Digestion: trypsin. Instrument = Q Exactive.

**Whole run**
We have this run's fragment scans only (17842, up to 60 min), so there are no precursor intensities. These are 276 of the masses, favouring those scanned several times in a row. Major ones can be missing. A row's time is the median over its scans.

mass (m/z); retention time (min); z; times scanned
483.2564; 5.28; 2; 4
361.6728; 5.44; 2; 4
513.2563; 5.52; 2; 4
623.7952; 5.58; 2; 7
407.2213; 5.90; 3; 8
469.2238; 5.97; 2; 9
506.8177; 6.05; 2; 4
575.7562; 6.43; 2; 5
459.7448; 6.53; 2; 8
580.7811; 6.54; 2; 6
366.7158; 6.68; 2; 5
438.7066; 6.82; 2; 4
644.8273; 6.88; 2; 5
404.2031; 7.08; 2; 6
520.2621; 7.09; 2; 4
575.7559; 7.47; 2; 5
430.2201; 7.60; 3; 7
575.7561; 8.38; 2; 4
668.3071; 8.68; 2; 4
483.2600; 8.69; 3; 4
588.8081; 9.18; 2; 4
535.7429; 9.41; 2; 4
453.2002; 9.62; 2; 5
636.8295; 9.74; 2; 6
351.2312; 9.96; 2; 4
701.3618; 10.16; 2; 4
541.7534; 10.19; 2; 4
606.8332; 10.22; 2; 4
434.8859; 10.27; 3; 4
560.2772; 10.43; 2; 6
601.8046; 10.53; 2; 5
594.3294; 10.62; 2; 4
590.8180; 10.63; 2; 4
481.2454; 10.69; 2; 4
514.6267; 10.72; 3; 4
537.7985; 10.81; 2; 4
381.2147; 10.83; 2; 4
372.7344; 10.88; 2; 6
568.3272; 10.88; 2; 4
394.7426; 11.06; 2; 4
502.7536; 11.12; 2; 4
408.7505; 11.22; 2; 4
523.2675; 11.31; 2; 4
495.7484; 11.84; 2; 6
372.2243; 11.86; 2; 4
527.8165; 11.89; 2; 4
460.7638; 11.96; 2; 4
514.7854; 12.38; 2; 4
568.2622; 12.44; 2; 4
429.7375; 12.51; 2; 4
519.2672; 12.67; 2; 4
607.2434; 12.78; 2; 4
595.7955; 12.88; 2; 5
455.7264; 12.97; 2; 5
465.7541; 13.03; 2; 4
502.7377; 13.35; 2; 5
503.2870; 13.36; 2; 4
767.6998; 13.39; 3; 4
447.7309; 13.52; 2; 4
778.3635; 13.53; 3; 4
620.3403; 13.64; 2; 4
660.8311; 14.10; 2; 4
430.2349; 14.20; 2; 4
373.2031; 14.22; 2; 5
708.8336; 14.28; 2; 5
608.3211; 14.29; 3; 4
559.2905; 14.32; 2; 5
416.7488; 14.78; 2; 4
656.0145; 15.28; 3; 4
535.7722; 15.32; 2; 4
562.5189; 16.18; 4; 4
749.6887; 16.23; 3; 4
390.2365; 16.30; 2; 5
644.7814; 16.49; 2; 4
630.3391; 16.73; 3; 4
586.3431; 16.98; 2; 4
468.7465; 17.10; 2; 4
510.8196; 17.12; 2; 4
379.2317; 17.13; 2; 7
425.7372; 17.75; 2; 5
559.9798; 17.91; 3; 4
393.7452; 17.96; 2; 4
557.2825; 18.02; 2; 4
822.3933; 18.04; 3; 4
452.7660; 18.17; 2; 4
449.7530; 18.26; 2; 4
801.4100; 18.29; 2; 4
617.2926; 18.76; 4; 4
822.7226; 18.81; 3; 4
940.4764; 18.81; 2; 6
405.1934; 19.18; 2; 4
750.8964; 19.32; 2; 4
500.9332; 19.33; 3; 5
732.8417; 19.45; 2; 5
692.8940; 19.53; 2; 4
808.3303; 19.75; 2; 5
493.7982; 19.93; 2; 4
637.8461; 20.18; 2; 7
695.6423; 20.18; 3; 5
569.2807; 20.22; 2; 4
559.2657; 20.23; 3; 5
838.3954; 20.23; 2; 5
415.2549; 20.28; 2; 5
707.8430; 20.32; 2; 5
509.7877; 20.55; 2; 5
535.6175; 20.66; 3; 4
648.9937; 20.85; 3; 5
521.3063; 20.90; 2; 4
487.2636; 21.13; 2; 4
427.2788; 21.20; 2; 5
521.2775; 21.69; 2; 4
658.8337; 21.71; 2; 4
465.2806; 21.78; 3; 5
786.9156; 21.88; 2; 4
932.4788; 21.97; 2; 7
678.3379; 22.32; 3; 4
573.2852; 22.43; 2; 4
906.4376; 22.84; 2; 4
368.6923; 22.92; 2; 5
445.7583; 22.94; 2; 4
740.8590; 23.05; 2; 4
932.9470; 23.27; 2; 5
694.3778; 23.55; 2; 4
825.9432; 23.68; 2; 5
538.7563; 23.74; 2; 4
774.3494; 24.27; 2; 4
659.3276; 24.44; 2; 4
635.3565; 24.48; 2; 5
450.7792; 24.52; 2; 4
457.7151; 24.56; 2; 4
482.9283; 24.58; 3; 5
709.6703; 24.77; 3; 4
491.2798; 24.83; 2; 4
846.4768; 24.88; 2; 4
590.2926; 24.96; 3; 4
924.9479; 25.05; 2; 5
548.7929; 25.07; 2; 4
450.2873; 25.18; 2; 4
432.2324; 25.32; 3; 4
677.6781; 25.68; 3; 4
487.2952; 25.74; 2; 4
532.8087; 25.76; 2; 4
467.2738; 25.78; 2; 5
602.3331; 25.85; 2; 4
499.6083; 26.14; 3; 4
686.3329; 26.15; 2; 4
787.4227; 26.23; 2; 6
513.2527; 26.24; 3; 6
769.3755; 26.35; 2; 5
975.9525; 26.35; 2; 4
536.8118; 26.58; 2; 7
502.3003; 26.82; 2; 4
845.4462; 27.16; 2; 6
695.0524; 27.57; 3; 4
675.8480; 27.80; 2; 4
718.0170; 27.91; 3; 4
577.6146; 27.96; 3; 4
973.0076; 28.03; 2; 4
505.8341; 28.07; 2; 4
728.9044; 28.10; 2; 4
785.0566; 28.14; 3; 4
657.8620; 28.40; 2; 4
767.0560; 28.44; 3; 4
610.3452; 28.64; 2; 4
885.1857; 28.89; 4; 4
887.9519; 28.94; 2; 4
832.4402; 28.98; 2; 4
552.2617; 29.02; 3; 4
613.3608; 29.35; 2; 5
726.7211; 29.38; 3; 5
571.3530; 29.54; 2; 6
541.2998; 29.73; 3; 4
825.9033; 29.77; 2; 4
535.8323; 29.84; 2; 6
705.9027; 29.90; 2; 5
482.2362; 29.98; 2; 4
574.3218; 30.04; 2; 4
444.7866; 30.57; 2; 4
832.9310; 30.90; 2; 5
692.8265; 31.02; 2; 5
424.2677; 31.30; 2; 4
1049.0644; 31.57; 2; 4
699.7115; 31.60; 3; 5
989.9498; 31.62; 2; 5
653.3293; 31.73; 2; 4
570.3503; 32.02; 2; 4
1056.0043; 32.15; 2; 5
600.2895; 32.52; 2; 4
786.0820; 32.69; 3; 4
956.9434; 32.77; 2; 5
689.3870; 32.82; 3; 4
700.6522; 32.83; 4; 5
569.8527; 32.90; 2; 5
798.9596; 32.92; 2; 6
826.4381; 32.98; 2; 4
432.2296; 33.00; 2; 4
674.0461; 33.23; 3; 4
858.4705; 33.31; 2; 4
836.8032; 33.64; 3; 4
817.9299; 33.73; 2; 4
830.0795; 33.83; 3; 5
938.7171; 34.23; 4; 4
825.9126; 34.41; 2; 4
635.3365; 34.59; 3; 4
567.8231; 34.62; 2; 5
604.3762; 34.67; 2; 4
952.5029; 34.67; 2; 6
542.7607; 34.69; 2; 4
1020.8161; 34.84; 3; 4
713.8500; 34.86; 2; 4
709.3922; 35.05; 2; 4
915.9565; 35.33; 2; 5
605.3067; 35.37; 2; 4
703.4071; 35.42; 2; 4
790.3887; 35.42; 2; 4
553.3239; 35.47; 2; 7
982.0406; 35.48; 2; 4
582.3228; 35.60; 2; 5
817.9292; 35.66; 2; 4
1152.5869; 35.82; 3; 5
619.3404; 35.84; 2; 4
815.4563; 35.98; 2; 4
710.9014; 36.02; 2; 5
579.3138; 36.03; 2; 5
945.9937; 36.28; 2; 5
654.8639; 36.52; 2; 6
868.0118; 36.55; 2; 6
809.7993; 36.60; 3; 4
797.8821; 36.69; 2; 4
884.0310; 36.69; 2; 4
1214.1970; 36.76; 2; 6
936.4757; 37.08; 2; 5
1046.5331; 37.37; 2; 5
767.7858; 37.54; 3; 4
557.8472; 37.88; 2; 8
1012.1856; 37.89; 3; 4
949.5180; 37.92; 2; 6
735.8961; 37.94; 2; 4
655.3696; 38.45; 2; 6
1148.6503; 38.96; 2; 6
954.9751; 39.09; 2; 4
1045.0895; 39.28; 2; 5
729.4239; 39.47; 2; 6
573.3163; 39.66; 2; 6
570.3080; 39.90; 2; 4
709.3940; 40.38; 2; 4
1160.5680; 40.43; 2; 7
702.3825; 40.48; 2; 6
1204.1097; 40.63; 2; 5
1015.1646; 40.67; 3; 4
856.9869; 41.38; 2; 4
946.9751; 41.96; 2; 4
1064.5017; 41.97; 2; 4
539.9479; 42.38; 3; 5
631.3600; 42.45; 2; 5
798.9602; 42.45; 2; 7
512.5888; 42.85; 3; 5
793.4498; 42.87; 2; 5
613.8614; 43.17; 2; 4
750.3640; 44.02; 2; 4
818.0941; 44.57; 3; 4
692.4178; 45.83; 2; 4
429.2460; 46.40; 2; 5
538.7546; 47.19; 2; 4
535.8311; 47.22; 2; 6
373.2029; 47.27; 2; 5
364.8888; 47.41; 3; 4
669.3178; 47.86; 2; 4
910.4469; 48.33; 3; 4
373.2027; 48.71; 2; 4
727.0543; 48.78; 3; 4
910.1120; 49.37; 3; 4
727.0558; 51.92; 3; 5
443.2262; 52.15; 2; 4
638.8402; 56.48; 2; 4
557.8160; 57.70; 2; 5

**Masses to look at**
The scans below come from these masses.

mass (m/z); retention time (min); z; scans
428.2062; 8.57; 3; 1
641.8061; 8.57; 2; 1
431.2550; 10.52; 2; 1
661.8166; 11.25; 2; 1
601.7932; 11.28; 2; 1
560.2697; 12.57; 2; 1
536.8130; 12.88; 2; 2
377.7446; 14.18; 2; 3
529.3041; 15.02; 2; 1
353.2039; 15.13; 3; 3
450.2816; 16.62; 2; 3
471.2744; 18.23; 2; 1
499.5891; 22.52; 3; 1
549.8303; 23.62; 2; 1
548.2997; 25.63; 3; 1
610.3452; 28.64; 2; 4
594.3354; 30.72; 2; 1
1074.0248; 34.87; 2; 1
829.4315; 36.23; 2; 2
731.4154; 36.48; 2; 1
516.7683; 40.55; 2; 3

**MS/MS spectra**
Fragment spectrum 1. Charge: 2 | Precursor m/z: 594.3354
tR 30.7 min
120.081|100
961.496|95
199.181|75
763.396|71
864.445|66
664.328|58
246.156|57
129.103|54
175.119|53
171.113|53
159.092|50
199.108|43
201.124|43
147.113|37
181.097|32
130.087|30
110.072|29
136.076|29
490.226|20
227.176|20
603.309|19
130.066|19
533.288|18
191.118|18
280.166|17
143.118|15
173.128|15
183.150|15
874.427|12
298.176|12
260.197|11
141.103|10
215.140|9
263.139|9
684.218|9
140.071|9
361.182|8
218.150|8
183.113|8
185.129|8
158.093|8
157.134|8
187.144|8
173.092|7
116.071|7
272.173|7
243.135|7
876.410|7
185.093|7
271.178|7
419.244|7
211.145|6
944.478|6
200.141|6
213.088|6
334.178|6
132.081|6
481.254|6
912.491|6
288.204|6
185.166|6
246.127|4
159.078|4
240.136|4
Interpreted peaks: 175.119 is y1 +R, 288.204 is y2 +L, 419.244 is y3 +M, 533.288 is y4 +N, 664.328 is y5 +M, 763.396 is y6 +V, 864.445 is y7 +T, 961.496 is y8 +P, 481.254 is y8++, 227.176 is b2 +IL, 158.093 is y1-NH3, 271.178 is y2-NH3, 944.478 is y8-NH3, 199.181 is a2, 280.166 is int. PTV-H2O, 298.176 is int. PTV
Sequence: ILPTVMNMLR
Chance of being right: 0.99

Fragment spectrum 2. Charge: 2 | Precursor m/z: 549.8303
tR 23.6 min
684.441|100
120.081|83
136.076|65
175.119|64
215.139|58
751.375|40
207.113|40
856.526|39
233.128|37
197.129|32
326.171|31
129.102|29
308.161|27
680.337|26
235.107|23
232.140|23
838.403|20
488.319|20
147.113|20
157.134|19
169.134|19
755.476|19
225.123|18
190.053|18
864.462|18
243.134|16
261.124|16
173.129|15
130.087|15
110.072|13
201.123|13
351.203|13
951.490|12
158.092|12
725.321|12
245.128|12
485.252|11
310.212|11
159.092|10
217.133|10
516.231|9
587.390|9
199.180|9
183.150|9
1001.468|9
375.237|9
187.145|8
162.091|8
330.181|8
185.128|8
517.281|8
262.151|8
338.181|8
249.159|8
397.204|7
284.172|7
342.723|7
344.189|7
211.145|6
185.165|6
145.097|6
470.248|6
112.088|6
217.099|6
Interpreted peaks: 175.119 is y1 +R, 262.151 is y2 +S, 375.237 is y3 +I, 488.319 is y4 +L, 587.390 is y5 +V, 684.441 is y6 +P, 342.723 is y6++, 755.476 is y7 +A, 856.526 is y8 +T, 243.134 is b2 +EL, 158.092 is y1-NH3, 245.128 is y2-NH3, 225.123 is b2-H2O, 326.171 is b3-H2O, 397.204 is b4-H2O, 215.139 is a2, 310.212 is int. PVL, 112.088 is imm R-NH3
Sequence: ELTAPVLISR
Chance of being right: 0.99

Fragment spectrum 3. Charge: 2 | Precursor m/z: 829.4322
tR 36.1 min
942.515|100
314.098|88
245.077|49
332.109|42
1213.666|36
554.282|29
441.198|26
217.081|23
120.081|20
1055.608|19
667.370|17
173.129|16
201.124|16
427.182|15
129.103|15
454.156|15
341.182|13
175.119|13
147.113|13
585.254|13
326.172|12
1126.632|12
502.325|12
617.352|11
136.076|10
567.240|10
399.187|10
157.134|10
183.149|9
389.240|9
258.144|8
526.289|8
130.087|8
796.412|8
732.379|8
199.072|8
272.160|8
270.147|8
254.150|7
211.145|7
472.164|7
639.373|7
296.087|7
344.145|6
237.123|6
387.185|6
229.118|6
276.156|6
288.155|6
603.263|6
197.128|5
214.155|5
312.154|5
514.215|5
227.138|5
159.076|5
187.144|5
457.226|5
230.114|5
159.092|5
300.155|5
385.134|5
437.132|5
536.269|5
Interpreted peaks: 147.113 is y1 +K, 276.156 is y2 +E, 389.240 is y3 +I, 502.325 is y4 +L, 942.515 is y8, 1055.608 is y9 +L, 1213.666 is y11 +AS, 245.077 is b2 +DE, 332.109 is b3 +S, 603.263 is b6 +IAS, 129.103 is y1-H2O, 130.087 is y1-NH3, 258.144 is y2-H2O, 314.098 is b3-H2O, 427.182 is b4-H2O, 585.254 is b6-H2O, 217.081 is a2, 159.076 is int. AS, 173.129 is int. SI-CO, 183.149 is int. LP-CO, 197.128 is int. PV, 201.124 is int. SI, 211.145 is int. LP, 254.150 is int. SIA-H2O, 272.160 is int. SIA, 312.154 is int. PVD, 344.145 is int. VDE, 441.198 is int. PVDE, 457.226 is int. VDEL, 554.282 is int. PVDEL, 667.370 is int. PVDELI
Sequence: DESIASLPVDELIEK
Chance of being right: 0.75
Close rivals: DESISALPVDELIEK (confidence 0.25)
These differ by one swap of neighbours.

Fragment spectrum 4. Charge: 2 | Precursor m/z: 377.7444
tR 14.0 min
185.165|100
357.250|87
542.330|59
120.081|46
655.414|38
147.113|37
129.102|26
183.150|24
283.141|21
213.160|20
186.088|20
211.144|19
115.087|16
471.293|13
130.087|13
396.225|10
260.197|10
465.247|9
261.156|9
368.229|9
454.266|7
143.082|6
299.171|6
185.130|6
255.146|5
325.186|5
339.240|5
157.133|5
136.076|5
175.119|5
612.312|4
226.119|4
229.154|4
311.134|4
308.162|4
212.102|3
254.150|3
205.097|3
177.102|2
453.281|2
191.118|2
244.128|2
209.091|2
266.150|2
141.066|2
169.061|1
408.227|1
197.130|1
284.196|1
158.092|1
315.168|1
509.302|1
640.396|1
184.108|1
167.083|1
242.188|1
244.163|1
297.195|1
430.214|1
Interpreted peaks: 147.113 is y1 +K, 260.197 is y2 +L, 357.250 is y3 +P, 471.293 is y4 +N, 542.330 is y5 +A, 655.414 is y6 +L, 213.160 is b2 +VL, 284.196 is b3 +A, 129.102 is y1-H2O, 130.087 is y1-NH3, 242.188 is y2-H2O, 339.240 is y3-H2O, 453.281 is y4-H2O, 454.266 is y4-NH3, 185.165 is a2, 157.133 is int. LA-CO, 158.092 is int. AN-CO, 183.150 is int. PL-CO, 184.108 is int. NP-CO, 185.130 is int. LA, 186.088 is int. AN, 211.144 is int. PL, 212.102 is int. NP, 283.141 is int. ANP, 299.171 is int. LAN, 325.186 is int. NPL, 396.225 is int. LANP
Sequence: VLANPLK
Chance of being right: 0.99

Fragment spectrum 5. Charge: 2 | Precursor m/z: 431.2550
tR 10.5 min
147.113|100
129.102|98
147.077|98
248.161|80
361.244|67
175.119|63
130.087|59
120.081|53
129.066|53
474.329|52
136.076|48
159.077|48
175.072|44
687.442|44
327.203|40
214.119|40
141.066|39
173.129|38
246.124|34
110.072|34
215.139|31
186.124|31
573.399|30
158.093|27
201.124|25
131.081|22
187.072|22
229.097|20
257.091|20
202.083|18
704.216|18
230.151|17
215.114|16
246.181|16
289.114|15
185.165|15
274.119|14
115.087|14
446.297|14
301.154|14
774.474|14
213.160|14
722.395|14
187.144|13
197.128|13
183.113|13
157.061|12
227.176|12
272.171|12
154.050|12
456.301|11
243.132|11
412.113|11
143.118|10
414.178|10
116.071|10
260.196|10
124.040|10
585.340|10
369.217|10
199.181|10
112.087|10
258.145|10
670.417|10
Interpreted peaks: 147.113 is y1 +K, 248.161 is y2 +T, 361.244 is y3 +L, 474.329 is y4 +L, 573.399 is y5 +V, 687.442 is y6 +N, 774.474 is y7 +S, 175.072 is b2 +SS, 289.114 is b3 +N, 129.102 is y1-H2O, 130.087 is y1-NH3, 230.151 is y2-H2O, 670.417 is y6-NH3, 157.061 is b2-H2O, 147.077 is a2, 301.154 is int. SNV, 327.203 is int. NVL
Sequence: SSNVLLTK
Chance of being right: 0.99

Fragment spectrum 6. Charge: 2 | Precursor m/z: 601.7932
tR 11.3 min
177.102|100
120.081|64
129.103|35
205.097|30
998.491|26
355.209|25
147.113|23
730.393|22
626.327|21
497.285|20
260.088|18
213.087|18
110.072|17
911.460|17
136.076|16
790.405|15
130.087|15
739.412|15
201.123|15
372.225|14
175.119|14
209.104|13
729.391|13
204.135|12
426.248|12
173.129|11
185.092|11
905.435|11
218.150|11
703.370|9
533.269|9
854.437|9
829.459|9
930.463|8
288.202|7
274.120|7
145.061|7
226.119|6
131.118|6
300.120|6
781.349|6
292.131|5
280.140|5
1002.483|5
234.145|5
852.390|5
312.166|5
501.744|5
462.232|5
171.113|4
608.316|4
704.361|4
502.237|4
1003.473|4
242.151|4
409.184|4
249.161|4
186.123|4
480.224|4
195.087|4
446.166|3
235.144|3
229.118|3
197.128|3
Interpreted peaks: 147.113 is y1 +K, 218.150 is y2 +A, 355.209 is y3 +H, 426.248 is y4 +A, 497.285 is y5 +A, 626.327 is y6 +E, 739.412 is y7 +L, 854.437 is y8 +D, 911.460 is y9 +G, 998.491 is y10 +S, 205.097 is b2 +GF, 292.131 is b3 +S, 129.103 is y1-H2O, 130.087 is y1-NH3, 201.123 is y2-NH3, 608.316 is y6-H2O, 274.120 is b3-H2O, 446.166 is b5-H2O, 177.102 is a2, 145.061 is int. SG, 209.104 is int. AH, 229.118 is int. DL, 260.088 is int. SGD, 280.140 is int. AAH, 409.184 is int. EAAH, 110.072 is imm H, 120.081 is imm F
Sequence: GFSGDLEAAHAK
Chance of being right: 0.99

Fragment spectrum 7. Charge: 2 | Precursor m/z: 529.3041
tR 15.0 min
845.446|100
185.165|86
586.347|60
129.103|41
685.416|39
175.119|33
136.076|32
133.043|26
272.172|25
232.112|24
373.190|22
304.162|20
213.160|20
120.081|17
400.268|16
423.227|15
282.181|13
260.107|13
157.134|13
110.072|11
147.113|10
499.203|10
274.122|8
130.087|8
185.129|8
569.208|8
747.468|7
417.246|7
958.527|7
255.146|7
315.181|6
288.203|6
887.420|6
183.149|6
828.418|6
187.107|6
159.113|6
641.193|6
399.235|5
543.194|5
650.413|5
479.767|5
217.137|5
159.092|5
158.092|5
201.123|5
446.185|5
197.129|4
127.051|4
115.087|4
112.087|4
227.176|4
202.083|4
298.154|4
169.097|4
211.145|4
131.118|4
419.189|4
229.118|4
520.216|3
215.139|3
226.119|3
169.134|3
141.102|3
Interpreted peaks: 175.119 is y1 +R, 272.172 is y2 +P, 400.268 is y3 +K, 586.347 is y4 +W, 685.416 is y5 +V, 845.446 is y6 +C[Carbamidomethyl], 423.227 is y6++, 958.527 is y7 +I, 479.767 is y7++, 213.160 is b2 +VI, 373.190 is b3 +C[Carbamidomethyl], 158.092 is y1-NH3, 255.146 is y2-NH3, 828.418 is y6-NH3, 185.165 is a2, 232.112 is int. C[Carbamidomethyl]V-CO, 260.107 is int. C[Carbamidomethyl]V, 274.122 is int. IC[Carbamidomethyl], 315.181 is int. WK, 446.185 is int. C[Carbamidomethyl]VW, 112.087 is imm R-NH3, 133.043 is imm C(cam), 159.092 is imm W
Sequence: VIC[Carbamidomethyl]VWKPR
Chance of being right: 0.99

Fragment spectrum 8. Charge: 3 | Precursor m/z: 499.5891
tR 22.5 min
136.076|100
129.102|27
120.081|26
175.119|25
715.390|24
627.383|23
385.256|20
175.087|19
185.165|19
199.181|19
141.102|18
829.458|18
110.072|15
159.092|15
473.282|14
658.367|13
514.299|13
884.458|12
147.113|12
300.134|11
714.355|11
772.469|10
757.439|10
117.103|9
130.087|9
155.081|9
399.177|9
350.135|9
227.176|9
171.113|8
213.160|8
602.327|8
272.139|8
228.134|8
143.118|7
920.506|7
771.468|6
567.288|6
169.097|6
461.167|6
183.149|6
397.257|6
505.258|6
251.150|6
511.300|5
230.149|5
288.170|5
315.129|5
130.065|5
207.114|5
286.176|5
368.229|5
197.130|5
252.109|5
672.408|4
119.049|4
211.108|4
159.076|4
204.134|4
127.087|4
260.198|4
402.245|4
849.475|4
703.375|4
Interpreted peaks: 147.113 is y1 +K, 260.198 is y2 +L, 397.257 is y3 +H, 511.300 is y4 +N, 658.367 is y5 +F, 757.439 is y6 +V, 920.506 is y7 +Y, 228.134 is b2 +VQ, 129.102 is y1-H2O, 130.087 is y1-NH3, 211.108 is b2-NH3, 315.129 is int. QEG, 350.135 is int. EGY, 399.177 is int. FNH, 110.072 is imm H, 120.081 is imm F, 136.076 is imm Y
Sequence: VQEGYYVFNHLK
Chance of being right: 0.99

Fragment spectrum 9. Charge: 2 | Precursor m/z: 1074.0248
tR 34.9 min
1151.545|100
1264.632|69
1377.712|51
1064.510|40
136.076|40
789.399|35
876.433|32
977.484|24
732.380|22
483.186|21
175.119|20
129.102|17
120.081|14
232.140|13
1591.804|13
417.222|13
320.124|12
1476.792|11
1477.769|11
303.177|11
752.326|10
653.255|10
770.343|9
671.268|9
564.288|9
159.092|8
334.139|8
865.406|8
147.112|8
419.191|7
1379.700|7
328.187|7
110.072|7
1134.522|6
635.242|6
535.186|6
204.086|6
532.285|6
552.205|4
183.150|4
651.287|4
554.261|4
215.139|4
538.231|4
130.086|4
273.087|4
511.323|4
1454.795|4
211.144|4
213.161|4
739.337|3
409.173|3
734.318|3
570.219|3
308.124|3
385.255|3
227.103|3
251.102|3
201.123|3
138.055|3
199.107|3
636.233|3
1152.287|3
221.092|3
Interpreted peaks: 175.119 is y1 +R, 232.140 is y2 +G, 303.177 is y3 +A, 417.222 is y4 +N, 564.288 is y5 +F, 732.380 is y7 +PA, 789.399 is y8 +G, 876.433 is y9 +S, 977.484 is y10 +T, 1064.510 is y11 +S, 1151.545 is y12 +S, 1264.632 is y13 +L, 1377.712 is y14 +L, 1476.792 is y15 +V, 1591.804 is y16 +D, 409.173 is b4, 671.268 is b6 +FD, 770.343 is b7 +V, 1134.522 is y12-NH3, 334.139 is b3-H2O, 538.231 is b5-H2O, 653.255 is b6-H2O, 752.326 is b7-H2O, 865.406 is b8-H2O, 201.123 is int. LS, 213.161 is int. VL, 221.092 is int. YG, 251.102 is int. SY, 308.124 is int. SYG, 320.124 is int. GFD, 328.187 is int. DVL, 419.191 is int. GFDV, 483.186 is int. YGFD, 120.081 is imm F, 136.076 is imm Y
Sequence: TSYGFDVLLSSTSGPAFNAGR
Chance of being right: 0.99

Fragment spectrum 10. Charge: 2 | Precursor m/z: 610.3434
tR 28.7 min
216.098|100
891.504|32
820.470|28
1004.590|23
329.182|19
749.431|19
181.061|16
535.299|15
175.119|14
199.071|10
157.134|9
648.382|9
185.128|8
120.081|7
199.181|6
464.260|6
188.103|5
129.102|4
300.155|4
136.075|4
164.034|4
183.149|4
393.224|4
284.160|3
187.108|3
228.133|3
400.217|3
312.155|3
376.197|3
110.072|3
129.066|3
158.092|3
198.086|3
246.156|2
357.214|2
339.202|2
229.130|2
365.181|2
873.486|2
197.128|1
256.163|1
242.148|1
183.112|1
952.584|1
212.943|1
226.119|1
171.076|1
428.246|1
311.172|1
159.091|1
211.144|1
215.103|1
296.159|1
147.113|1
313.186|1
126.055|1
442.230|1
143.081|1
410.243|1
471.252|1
Interpreted peaks: 175.119 is y1 +R, 246.156 is y2 +A, 393.224 is y3 +F, 464.260 is y4 +A, 535.299 is y5 +A, 648.382 is y6 +I, 749.431 is y7 +T, 820.470 is y8 +A, 891.504 is y9 +A, 1004.590 is y10 +L, 216.098 is b2 +SQ, 329.182 is b3 +L, 400.217 is b4 +A, 471.252 is b5 +A, 158.092 is y1-NH3, 229.130 is y2-NH3, 376.197 is y3-NH3, 873.486 is y9-H2O, 198.086 is b2-H2O, 199.071 is b2-NH3, 311.172 is b3-H2O, 312.155 is b3-NH3, 188.103 is a2, 143.081 is int. AA, 157.134 is int. LA-CO, 185.128 is int. LA, 242.148 is int. QL, 256.163 is int. LAA, 313.186 is int. QLA, 357.214 is int. LAAT, 120.081 is imm F
Sequence: SQLAATIAAFAR
Chance of being right: 0.99

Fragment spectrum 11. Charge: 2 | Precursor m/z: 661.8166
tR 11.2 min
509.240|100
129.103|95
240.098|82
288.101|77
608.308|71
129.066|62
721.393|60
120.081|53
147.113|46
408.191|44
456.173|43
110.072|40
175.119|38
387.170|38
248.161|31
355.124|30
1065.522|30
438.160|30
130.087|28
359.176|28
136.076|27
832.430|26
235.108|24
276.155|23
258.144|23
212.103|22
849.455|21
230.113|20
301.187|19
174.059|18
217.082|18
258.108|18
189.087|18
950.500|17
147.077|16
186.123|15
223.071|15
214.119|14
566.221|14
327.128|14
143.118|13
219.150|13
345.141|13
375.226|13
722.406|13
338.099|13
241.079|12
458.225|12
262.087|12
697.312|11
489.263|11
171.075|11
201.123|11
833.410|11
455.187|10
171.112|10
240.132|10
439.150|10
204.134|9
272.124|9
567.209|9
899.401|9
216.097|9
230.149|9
Interpreted peaks: 147.113 is y1 +K, 248.161 is y2 +T, 408.191 is y3 +C[Carbamidomethyl], 509.240 is y4 +T, 608.308 is y5 +V, 721.393 is y6 +L, 849.455 is y7 +Q, 950.500 is y8 +T, 1065.522 is y9 +D, 258.108 is b2 +EQ, 129.103 is y1-H2O, 130.087 is y1-NH3, 230.149 is y2-H2O, 832.430 is y7-NH3, 240.098 is b2-H2O, 241.079 is b2-NH3, 355.124 is b3-H2O, 456.173 is b4-H2O, 697.312 is b6-H2O, 230.113 is a2, 345.141 is a3, 189.087 is int. DT-CO, 201.123 is int. VT, 217.082 is int. DT, 262.087 is int. TC[Carbamidomethyl], 458.225 is int. DTQL
Sequence: EQDTQLVTC[Carbamidomethyl]TK
Chance of being right: 0.99

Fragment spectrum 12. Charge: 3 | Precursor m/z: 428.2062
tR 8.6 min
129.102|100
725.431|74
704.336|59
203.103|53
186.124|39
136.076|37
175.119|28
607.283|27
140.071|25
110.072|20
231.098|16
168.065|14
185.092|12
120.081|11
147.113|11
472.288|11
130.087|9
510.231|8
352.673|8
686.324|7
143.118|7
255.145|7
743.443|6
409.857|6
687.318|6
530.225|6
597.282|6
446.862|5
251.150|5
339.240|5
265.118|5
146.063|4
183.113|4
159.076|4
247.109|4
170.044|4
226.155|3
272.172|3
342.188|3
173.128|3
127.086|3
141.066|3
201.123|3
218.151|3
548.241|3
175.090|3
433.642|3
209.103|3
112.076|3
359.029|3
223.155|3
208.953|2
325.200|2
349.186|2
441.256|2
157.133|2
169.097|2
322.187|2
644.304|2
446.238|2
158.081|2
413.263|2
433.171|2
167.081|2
Interpreted peaks: 175.119 is y1 +R, 510.231 is y4 +GYD, 607.283 is y5 +P, 704.336 is y6 +P, 352.673 is y6++, 231.098 is b2 +TE, 247.109 is y4-NH3++, 686.324 is y6-H2O, 433.171 is b4-H2O, 203.103 is a2, 349.186 is int. YGK, 446.238 is int. YGKP, 530.225 is int. PPGYD, 136.076 is imm Y
Sequence: TEYGKPPGYDR
Chance of being right: 0.99

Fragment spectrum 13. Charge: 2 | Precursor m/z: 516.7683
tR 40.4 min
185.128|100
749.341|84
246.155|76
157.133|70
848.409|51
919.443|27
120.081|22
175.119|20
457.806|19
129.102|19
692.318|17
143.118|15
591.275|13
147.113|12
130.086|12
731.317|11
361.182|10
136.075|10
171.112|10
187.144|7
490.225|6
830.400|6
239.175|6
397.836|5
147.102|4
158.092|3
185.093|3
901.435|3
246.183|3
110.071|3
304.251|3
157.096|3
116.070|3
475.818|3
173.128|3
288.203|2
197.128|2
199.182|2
Interpreted peaks: nothing assigned
Sequence: not identified

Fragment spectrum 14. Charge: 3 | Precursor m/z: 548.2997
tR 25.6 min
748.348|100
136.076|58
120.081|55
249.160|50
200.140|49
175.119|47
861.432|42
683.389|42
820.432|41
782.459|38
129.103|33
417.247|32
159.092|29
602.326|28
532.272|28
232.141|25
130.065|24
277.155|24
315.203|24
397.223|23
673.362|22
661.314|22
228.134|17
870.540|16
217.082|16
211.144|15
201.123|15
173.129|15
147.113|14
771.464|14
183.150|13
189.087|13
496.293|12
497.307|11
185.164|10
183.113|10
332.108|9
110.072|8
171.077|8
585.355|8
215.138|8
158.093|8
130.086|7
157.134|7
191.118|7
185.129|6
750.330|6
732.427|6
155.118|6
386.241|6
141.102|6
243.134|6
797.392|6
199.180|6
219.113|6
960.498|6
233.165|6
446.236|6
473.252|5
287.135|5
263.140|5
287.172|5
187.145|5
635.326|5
Interpreted peaks: 175.119 is y1 +R, 417.247 is y3 +LE, 532.272 is y4 +D, 661.314 is y5 +E, 748.348 is y6 +S, 861.432 is y7 +I, 960.498 is y8 +V, 287.172 is b3 +TGK, 497.307 is b5 +PL, 249.160 is b5++, 683.389 is b6 +W, 782.459 is b7 +V, 158.093 is y1-NH3, 287.135 is y2-NH3, 332.108 is int. SED, 397.223 is int. PLW, 496.293 is int. PLWV, 159.092 is imm W
Sequence: TGKPLWVISEDLER
Chance of being right: 0.99
Further peaks fit a co-eluting peptide: YLFAGVVDGR, charge 2, m/z 548.79; its peaks: 232.141 is y2, 277.155 is b2, 446.236 is y4, 602.326 is y6, 673.362 is y7, 820.432 is y8

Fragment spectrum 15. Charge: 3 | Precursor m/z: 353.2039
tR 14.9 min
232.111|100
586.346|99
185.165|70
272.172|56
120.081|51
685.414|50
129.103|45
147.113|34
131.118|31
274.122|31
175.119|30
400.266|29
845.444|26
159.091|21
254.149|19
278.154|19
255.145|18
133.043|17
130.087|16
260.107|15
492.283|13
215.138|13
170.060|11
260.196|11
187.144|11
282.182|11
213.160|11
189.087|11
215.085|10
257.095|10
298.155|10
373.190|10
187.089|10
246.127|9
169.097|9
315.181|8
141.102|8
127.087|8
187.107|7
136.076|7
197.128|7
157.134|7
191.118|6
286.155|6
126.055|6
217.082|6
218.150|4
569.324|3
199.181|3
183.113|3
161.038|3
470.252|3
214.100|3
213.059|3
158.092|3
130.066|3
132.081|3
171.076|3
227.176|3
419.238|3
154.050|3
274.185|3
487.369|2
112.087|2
The same neutral mass as scan 7, in a different charge state and at about the same time. Shared peaks include that scan's b2, b3, y1, y2, y3, y4, y5 and y6.
Interpreted peaks: 175.119 is y1 +R, 272.172 is y2 +P, 400.266 is y3 +K, 586.346 is y4 +W, 685.414 is y5 +V, 845.444 is y6 +C[Carbamidomethyl], 213.160 is b2 +VI, 373.190 is b3 +C[Carbamidomethyl], 158.092 is y1-NH3, 255.145 is y2-NH3, 569.324 is y4-NH3, 185.165 is a2, 112.087 is imm R-NH3, 133.043 is imm C(cam), 159.091 is imm W
Sequence: VIC[Carbamidomethyl]VWKPR
Chance of being right: 0.99

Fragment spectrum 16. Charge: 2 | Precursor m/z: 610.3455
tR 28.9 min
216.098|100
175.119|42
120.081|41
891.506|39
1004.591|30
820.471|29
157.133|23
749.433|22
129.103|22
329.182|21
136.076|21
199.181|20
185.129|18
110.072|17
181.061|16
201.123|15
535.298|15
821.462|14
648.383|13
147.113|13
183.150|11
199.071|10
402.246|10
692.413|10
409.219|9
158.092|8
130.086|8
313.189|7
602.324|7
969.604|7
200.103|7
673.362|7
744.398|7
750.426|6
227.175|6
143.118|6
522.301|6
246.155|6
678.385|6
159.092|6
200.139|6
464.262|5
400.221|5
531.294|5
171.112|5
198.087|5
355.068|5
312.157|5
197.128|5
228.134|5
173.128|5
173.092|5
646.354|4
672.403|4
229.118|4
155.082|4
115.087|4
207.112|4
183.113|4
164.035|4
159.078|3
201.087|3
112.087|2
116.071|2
The same precursor as scan 10 and at about the same time. Shared peaks include that scan's y2, y4, y5, y6, y7, y8, y9 and y10.
Interpreted peaks: 175.119 is y1 +R, 246.155 is y2 +A, 464.262 is y4 +AF, 535.298 is y5 +A, 648.383 is y6 +I, 749.433 is y7 +T, 820.471 is y8 +A, 891.506 is y9 +A, 1004.591 is y10 +L, 216.098 is b2 +SQ, 329.182 is b3 +L, 400.221 is b4 +A, 158.092 is y1-NH3, 198.087 is b2-H2O, 199.071 is b2-NH3, 312.157 is b3-NH3, 155.082 is int. AT-H2O, 157.133 is int. LA-CO, 173.092 is int. AT, 185.129 is int. LA, 313.189 is int. QLA, 112.087 is imm R-NH3, 120.081 is imm F
Sequence: SQLAATIAAFAR
Chance of being right: 0.99

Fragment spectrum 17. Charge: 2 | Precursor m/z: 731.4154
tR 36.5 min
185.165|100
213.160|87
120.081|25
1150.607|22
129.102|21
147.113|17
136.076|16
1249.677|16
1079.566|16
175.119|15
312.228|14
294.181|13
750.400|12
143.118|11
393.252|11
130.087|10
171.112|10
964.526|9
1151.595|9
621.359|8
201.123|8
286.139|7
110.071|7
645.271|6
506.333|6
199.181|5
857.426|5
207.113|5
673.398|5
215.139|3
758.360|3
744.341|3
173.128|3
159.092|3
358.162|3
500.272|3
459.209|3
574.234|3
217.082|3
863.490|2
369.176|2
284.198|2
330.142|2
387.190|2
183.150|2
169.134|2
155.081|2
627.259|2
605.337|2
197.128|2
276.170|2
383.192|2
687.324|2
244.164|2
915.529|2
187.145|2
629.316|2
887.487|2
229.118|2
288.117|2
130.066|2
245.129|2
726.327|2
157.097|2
Interpreted peaks: nothing assigned
Sequence: not identified

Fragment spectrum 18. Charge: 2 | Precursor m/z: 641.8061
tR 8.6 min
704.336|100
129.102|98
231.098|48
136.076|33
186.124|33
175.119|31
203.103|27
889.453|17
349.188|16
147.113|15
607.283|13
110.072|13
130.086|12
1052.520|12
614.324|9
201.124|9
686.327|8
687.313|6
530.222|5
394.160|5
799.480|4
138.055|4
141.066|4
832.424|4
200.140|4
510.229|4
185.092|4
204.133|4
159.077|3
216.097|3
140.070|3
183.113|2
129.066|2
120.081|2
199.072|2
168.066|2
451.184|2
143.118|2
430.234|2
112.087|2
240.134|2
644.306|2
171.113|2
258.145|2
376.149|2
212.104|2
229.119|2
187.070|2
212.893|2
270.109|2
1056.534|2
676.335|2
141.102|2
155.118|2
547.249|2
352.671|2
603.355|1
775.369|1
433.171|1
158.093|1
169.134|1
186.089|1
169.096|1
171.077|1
Same neutral mass as scan 12, at another charge and at about the same time. The peaks in common include that scan's b2, y1, y4, y5, y6 and y6++.
Interpreted peaks: 175.119 is y1 +R, 510.229 is y4 +GYD, 607.283 is y5 +P, 704.336 is y6 +P, 352.671 is y6++, 832.424 is y7 +K, 889.453 is y8 +G, 1052.520 is y9 +Y, 231.098 is b2 +TE, 394.160 is b3 +Y, 451.184 is b4 +G, 676.335 is b6 +KP, 158.093 is y1-NH3, 686.327 is y6-H2O, 687.313 is y6-NH3, 376.149 is b3-H2O, 433.171 is b4-H2O, 203.103 is a2, 186.124 is int. GK, 349.188 is int. YGK, 530.222 is int. PPGYD, 112.087 is imm R-NH3, 136.076 is imm Y
Sequence: TEYGKPPGYDR
Chance of being right: 0.99

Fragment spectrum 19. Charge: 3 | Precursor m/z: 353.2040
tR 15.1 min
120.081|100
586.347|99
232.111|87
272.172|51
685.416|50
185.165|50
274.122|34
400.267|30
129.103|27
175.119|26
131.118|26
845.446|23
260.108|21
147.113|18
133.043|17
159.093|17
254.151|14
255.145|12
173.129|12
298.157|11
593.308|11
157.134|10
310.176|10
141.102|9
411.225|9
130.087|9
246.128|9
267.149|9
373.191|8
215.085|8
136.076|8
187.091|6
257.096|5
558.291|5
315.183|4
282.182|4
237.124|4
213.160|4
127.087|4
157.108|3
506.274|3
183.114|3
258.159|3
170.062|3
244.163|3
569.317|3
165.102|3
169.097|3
Same precursor as scan 15 and at about the same time. The peaks in common include scan 15's b2, b3, y1, y2, y3, y4, y5 and y6.
Interpreted peaks: 175.119 is y1 +R, 272.172 is y2 +P, 400.267 is y3 +K, 586.347 is y4 +W, 685.416 is y5 +V, 845.446 is y6 +C[Carbamidomethyl], 213.160 is b2 +VI, 373.191 is b3 +C[Carbamidomethyl], 157.108 is y1-H2O, 255.145 is y2-NH3, 569.317 is y4-NH3, 185.165 is a2, 232.111 is int. C[Carbamidomethyl]V-CO, 246.128 is int. IC[Carbamidomethyl]-CO, 260.108 is int. C[Carbamidomethyl]V, 274.122 is int. IC[Carbamidomethyl], 315.183 is int. WK, 133.043 is imm C(cam), 159.093 is imm W
Sequence: VIC[Carbamidomethyl]VWKPR
Chance of being right: 0.99

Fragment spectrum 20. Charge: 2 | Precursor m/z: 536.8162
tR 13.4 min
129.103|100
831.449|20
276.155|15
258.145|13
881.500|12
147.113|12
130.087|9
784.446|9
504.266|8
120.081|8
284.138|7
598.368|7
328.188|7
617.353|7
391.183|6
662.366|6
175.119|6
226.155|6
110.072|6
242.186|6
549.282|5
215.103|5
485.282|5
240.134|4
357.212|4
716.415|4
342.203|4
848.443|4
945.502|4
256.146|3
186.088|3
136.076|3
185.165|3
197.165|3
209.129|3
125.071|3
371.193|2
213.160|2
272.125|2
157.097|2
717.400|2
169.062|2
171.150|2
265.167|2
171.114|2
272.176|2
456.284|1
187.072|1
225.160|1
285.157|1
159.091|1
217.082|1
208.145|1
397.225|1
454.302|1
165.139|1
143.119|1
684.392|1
Interpreted peaks: 147.113 is y1 +K, 276.155 is y2 +E, 391.183 is y3 +D, 504.266 is y4 +L, 617.353 is y5 +L, 831.449 is y7 +VD, 242.186 is b2 +KL, 456.284 is b4 +VD, 129.103 is y1-H2O, 130.087 is y1-NH3, 258.145 is y2-H2O, 225.160 is b2-NH3, 328.188 is int. LVD, 342.203 is int. DLL
Sequence: KLVDLLDEK
Chance of being right: 0.95
Further peaks fit a co-eluting peptide: KPWIAVGM[Oxidation]R, charge 2, m/z 537.30; its peaks: 175.119 is y1, 226.155 is b2, 549.282 is y5, 662.366 is y6, 848.443 is y7, 945.502 is y8

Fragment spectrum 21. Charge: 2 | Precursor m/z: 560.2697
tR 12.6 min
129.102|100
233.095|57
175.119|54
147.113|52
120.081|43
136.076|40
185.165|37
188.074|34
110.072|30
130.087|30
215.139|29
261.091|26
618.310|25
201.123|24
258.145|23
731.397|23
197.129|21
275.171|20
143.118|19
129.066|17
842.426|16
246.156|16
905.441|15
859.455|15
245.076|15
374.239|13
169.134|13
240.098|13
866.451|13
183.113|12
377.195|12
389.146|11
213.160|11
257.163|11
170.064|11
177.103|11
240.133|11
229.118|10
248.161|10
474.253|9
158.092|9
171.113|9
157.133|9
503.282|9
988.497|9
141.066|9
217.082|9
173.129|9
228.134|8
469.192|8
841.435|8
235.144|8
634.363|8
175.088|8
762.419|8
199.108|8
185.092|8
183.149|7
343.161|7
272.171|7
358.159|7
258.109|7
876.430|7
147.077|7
Interpreted peaks: 147.113 is y1 +K, 275.171 is y2 +Q, 374.239 is y3 +V, 503.282 is y4 +E, 618.310 is y5 +D, 731.397 is y6 +L, 859.455 is y7 +Q, 988.497 is y8 +E, 261.091 is b2 +ME, 389.146 is b3 +Q, 129.102 is y1-H2O, 130.087 is y1-NH3, 257.163 is y2-H2O, 258.145 is y2-NH3, 841.435 is y7-H2O, 842.426 is y7-NH3, 233.095 is a2, 358.159 is int. LDE
Sequence: MEQLDEVQK
Chance of being right: 0.99

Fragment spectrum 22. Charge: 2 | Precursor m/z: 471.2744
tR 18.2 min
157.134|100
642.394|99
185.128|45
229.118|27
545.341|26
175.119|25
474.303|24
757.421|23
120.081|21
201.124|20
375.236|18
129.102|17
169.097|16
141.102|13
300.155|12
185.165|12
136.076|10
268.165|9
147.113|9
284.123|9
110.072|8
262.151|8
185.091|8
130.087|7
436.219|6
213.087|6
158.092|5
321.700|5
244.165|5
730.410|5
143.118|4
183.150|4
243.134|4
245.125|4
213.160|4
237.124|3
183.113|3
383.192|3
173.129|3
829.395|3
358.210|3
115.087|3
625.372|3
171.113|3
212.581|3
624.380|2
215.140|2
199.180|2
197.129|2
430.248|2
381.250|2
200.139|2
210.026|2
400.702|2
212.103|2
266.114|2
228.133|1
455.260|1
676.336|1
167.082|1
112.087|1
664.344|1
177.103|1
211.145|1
Interpreted peaks: 175.119 is y1 +R, 262.151 is y2 +S, 375.236 is y3 +L, 474.303 is y4 +V, 545.341 is y5 +A, 642.394 is y6 +P, 321.700 is y6++, 757.421 is y7 +D, 185.128 is b2 +AL, 300.155 is b3 +D, 158.092 is y1-NH3, 245.125 is y2-NH3, 358.210 is y3-NH3, 624.380 is y6-H2O, 625.372 is y6-NH3, 157.134 is a2, 141.102 is int. PA-CO, 143.118 is int. AV-CO, 169.097 is int. PA, 171.113 is int. AV, 173.129 is int. LS-CO, 183.113 is int. LS-H2O, 185.091 is int. DP-CO, 185.165 is int. VL-CO, 201.124 is int. LS, 213.087 is int. DP, 213.160 is int. VL, 229.118 is int. LD, 268.165 is int. PAV, 284.123 is int. DPA, 381.250 is int. PAVL, 383.192 is int. DPAV, 112.087 is imm R-NH3
Sequence: ALDPAVLSR
Chance of being right: 0.50
Close rivals: ALDPAVISR (confidence 0.50)
These differ only by I and L, which have the same mass.

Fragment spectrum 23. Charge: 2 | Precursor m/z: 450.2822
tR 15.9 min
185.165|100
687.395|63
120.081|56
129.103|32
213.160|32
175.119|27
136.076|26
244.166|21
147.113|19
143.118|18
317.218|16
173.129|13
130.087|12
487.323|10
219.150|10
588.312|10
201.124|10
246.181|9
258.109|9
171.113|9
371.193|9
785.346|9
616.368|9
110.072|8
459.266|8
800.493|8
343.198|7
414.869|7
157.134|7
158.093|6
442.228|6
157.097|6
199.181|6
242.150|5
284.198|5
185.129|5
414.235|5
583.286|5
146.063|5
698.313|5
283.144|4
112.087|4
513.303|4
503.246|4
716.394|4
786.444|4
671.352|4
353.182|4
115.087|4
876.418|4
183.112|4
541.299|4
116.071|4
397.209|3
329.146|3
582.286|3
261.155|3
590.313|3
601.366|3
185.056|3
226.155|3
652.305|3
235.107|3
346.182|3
Interpreted peaks: 147.113 is y1 +K, 246.181 is y2 +V, 317.218 is y3 +A, 487.323 is y5 +GI, 244.166 is y5++, 616.368 is y6 +E, 800.493 is y8 +LA, 213.160 is b2 +VL, 284.198 is b3 +A, 129.103 is y1-H2O, 130.087 is y1-NH3, 185.165 is a2, 143.118 is int. GI-CO, 157.134 is int. LA-CO, 171.113 is int. GI, 185.129 is int. LA, 242.150 is int. GIA, 258.109 is int. AEG, 371.193 is int. LAEG
Sequence: VLAEGIAVK
Chance of being right: 0.99

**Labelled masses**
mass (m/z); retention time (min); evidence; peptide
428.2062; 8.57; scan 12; TEYGKPPGYDR
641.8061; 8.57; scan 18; TEYGKPPGYDR
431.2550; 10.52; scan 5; SSNVLLTK
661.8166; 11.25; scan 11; EQDTQLVTC[Carbamidomethyl]TK
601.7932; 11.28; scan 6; GFSGDLEAAHAK
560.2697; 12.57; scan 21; MEQLDEVQK
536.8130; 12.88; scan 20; KLVDLLDEK
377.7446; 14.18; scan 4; VLANPLK
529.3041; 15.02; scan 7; VIC[Carbamidomethyl]VWKPR
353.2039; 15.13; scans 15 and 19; VIC[Carbamidomethyl]VWKPR
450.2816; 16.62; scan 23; VLAEGIAVK
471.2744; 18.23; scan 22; ALDPAVLSR (I or L uncertain)
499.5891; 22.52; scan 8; VQEGYYVFNHLK
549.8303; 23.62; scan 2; ELTAPVLISR
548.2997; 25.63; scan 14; TGKPLWVISEDLER
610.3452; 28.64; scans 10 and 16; SQLAATIAAFAR
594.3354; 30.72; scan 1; ILPTVMNMLR
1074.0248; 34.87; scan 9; TSYGFDVLLSSTSGPAFNAGR
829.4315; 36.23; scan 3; DESIASLPVDELIEK (uncertain)
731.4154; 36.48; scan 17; unknown
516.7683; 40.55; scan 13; unknown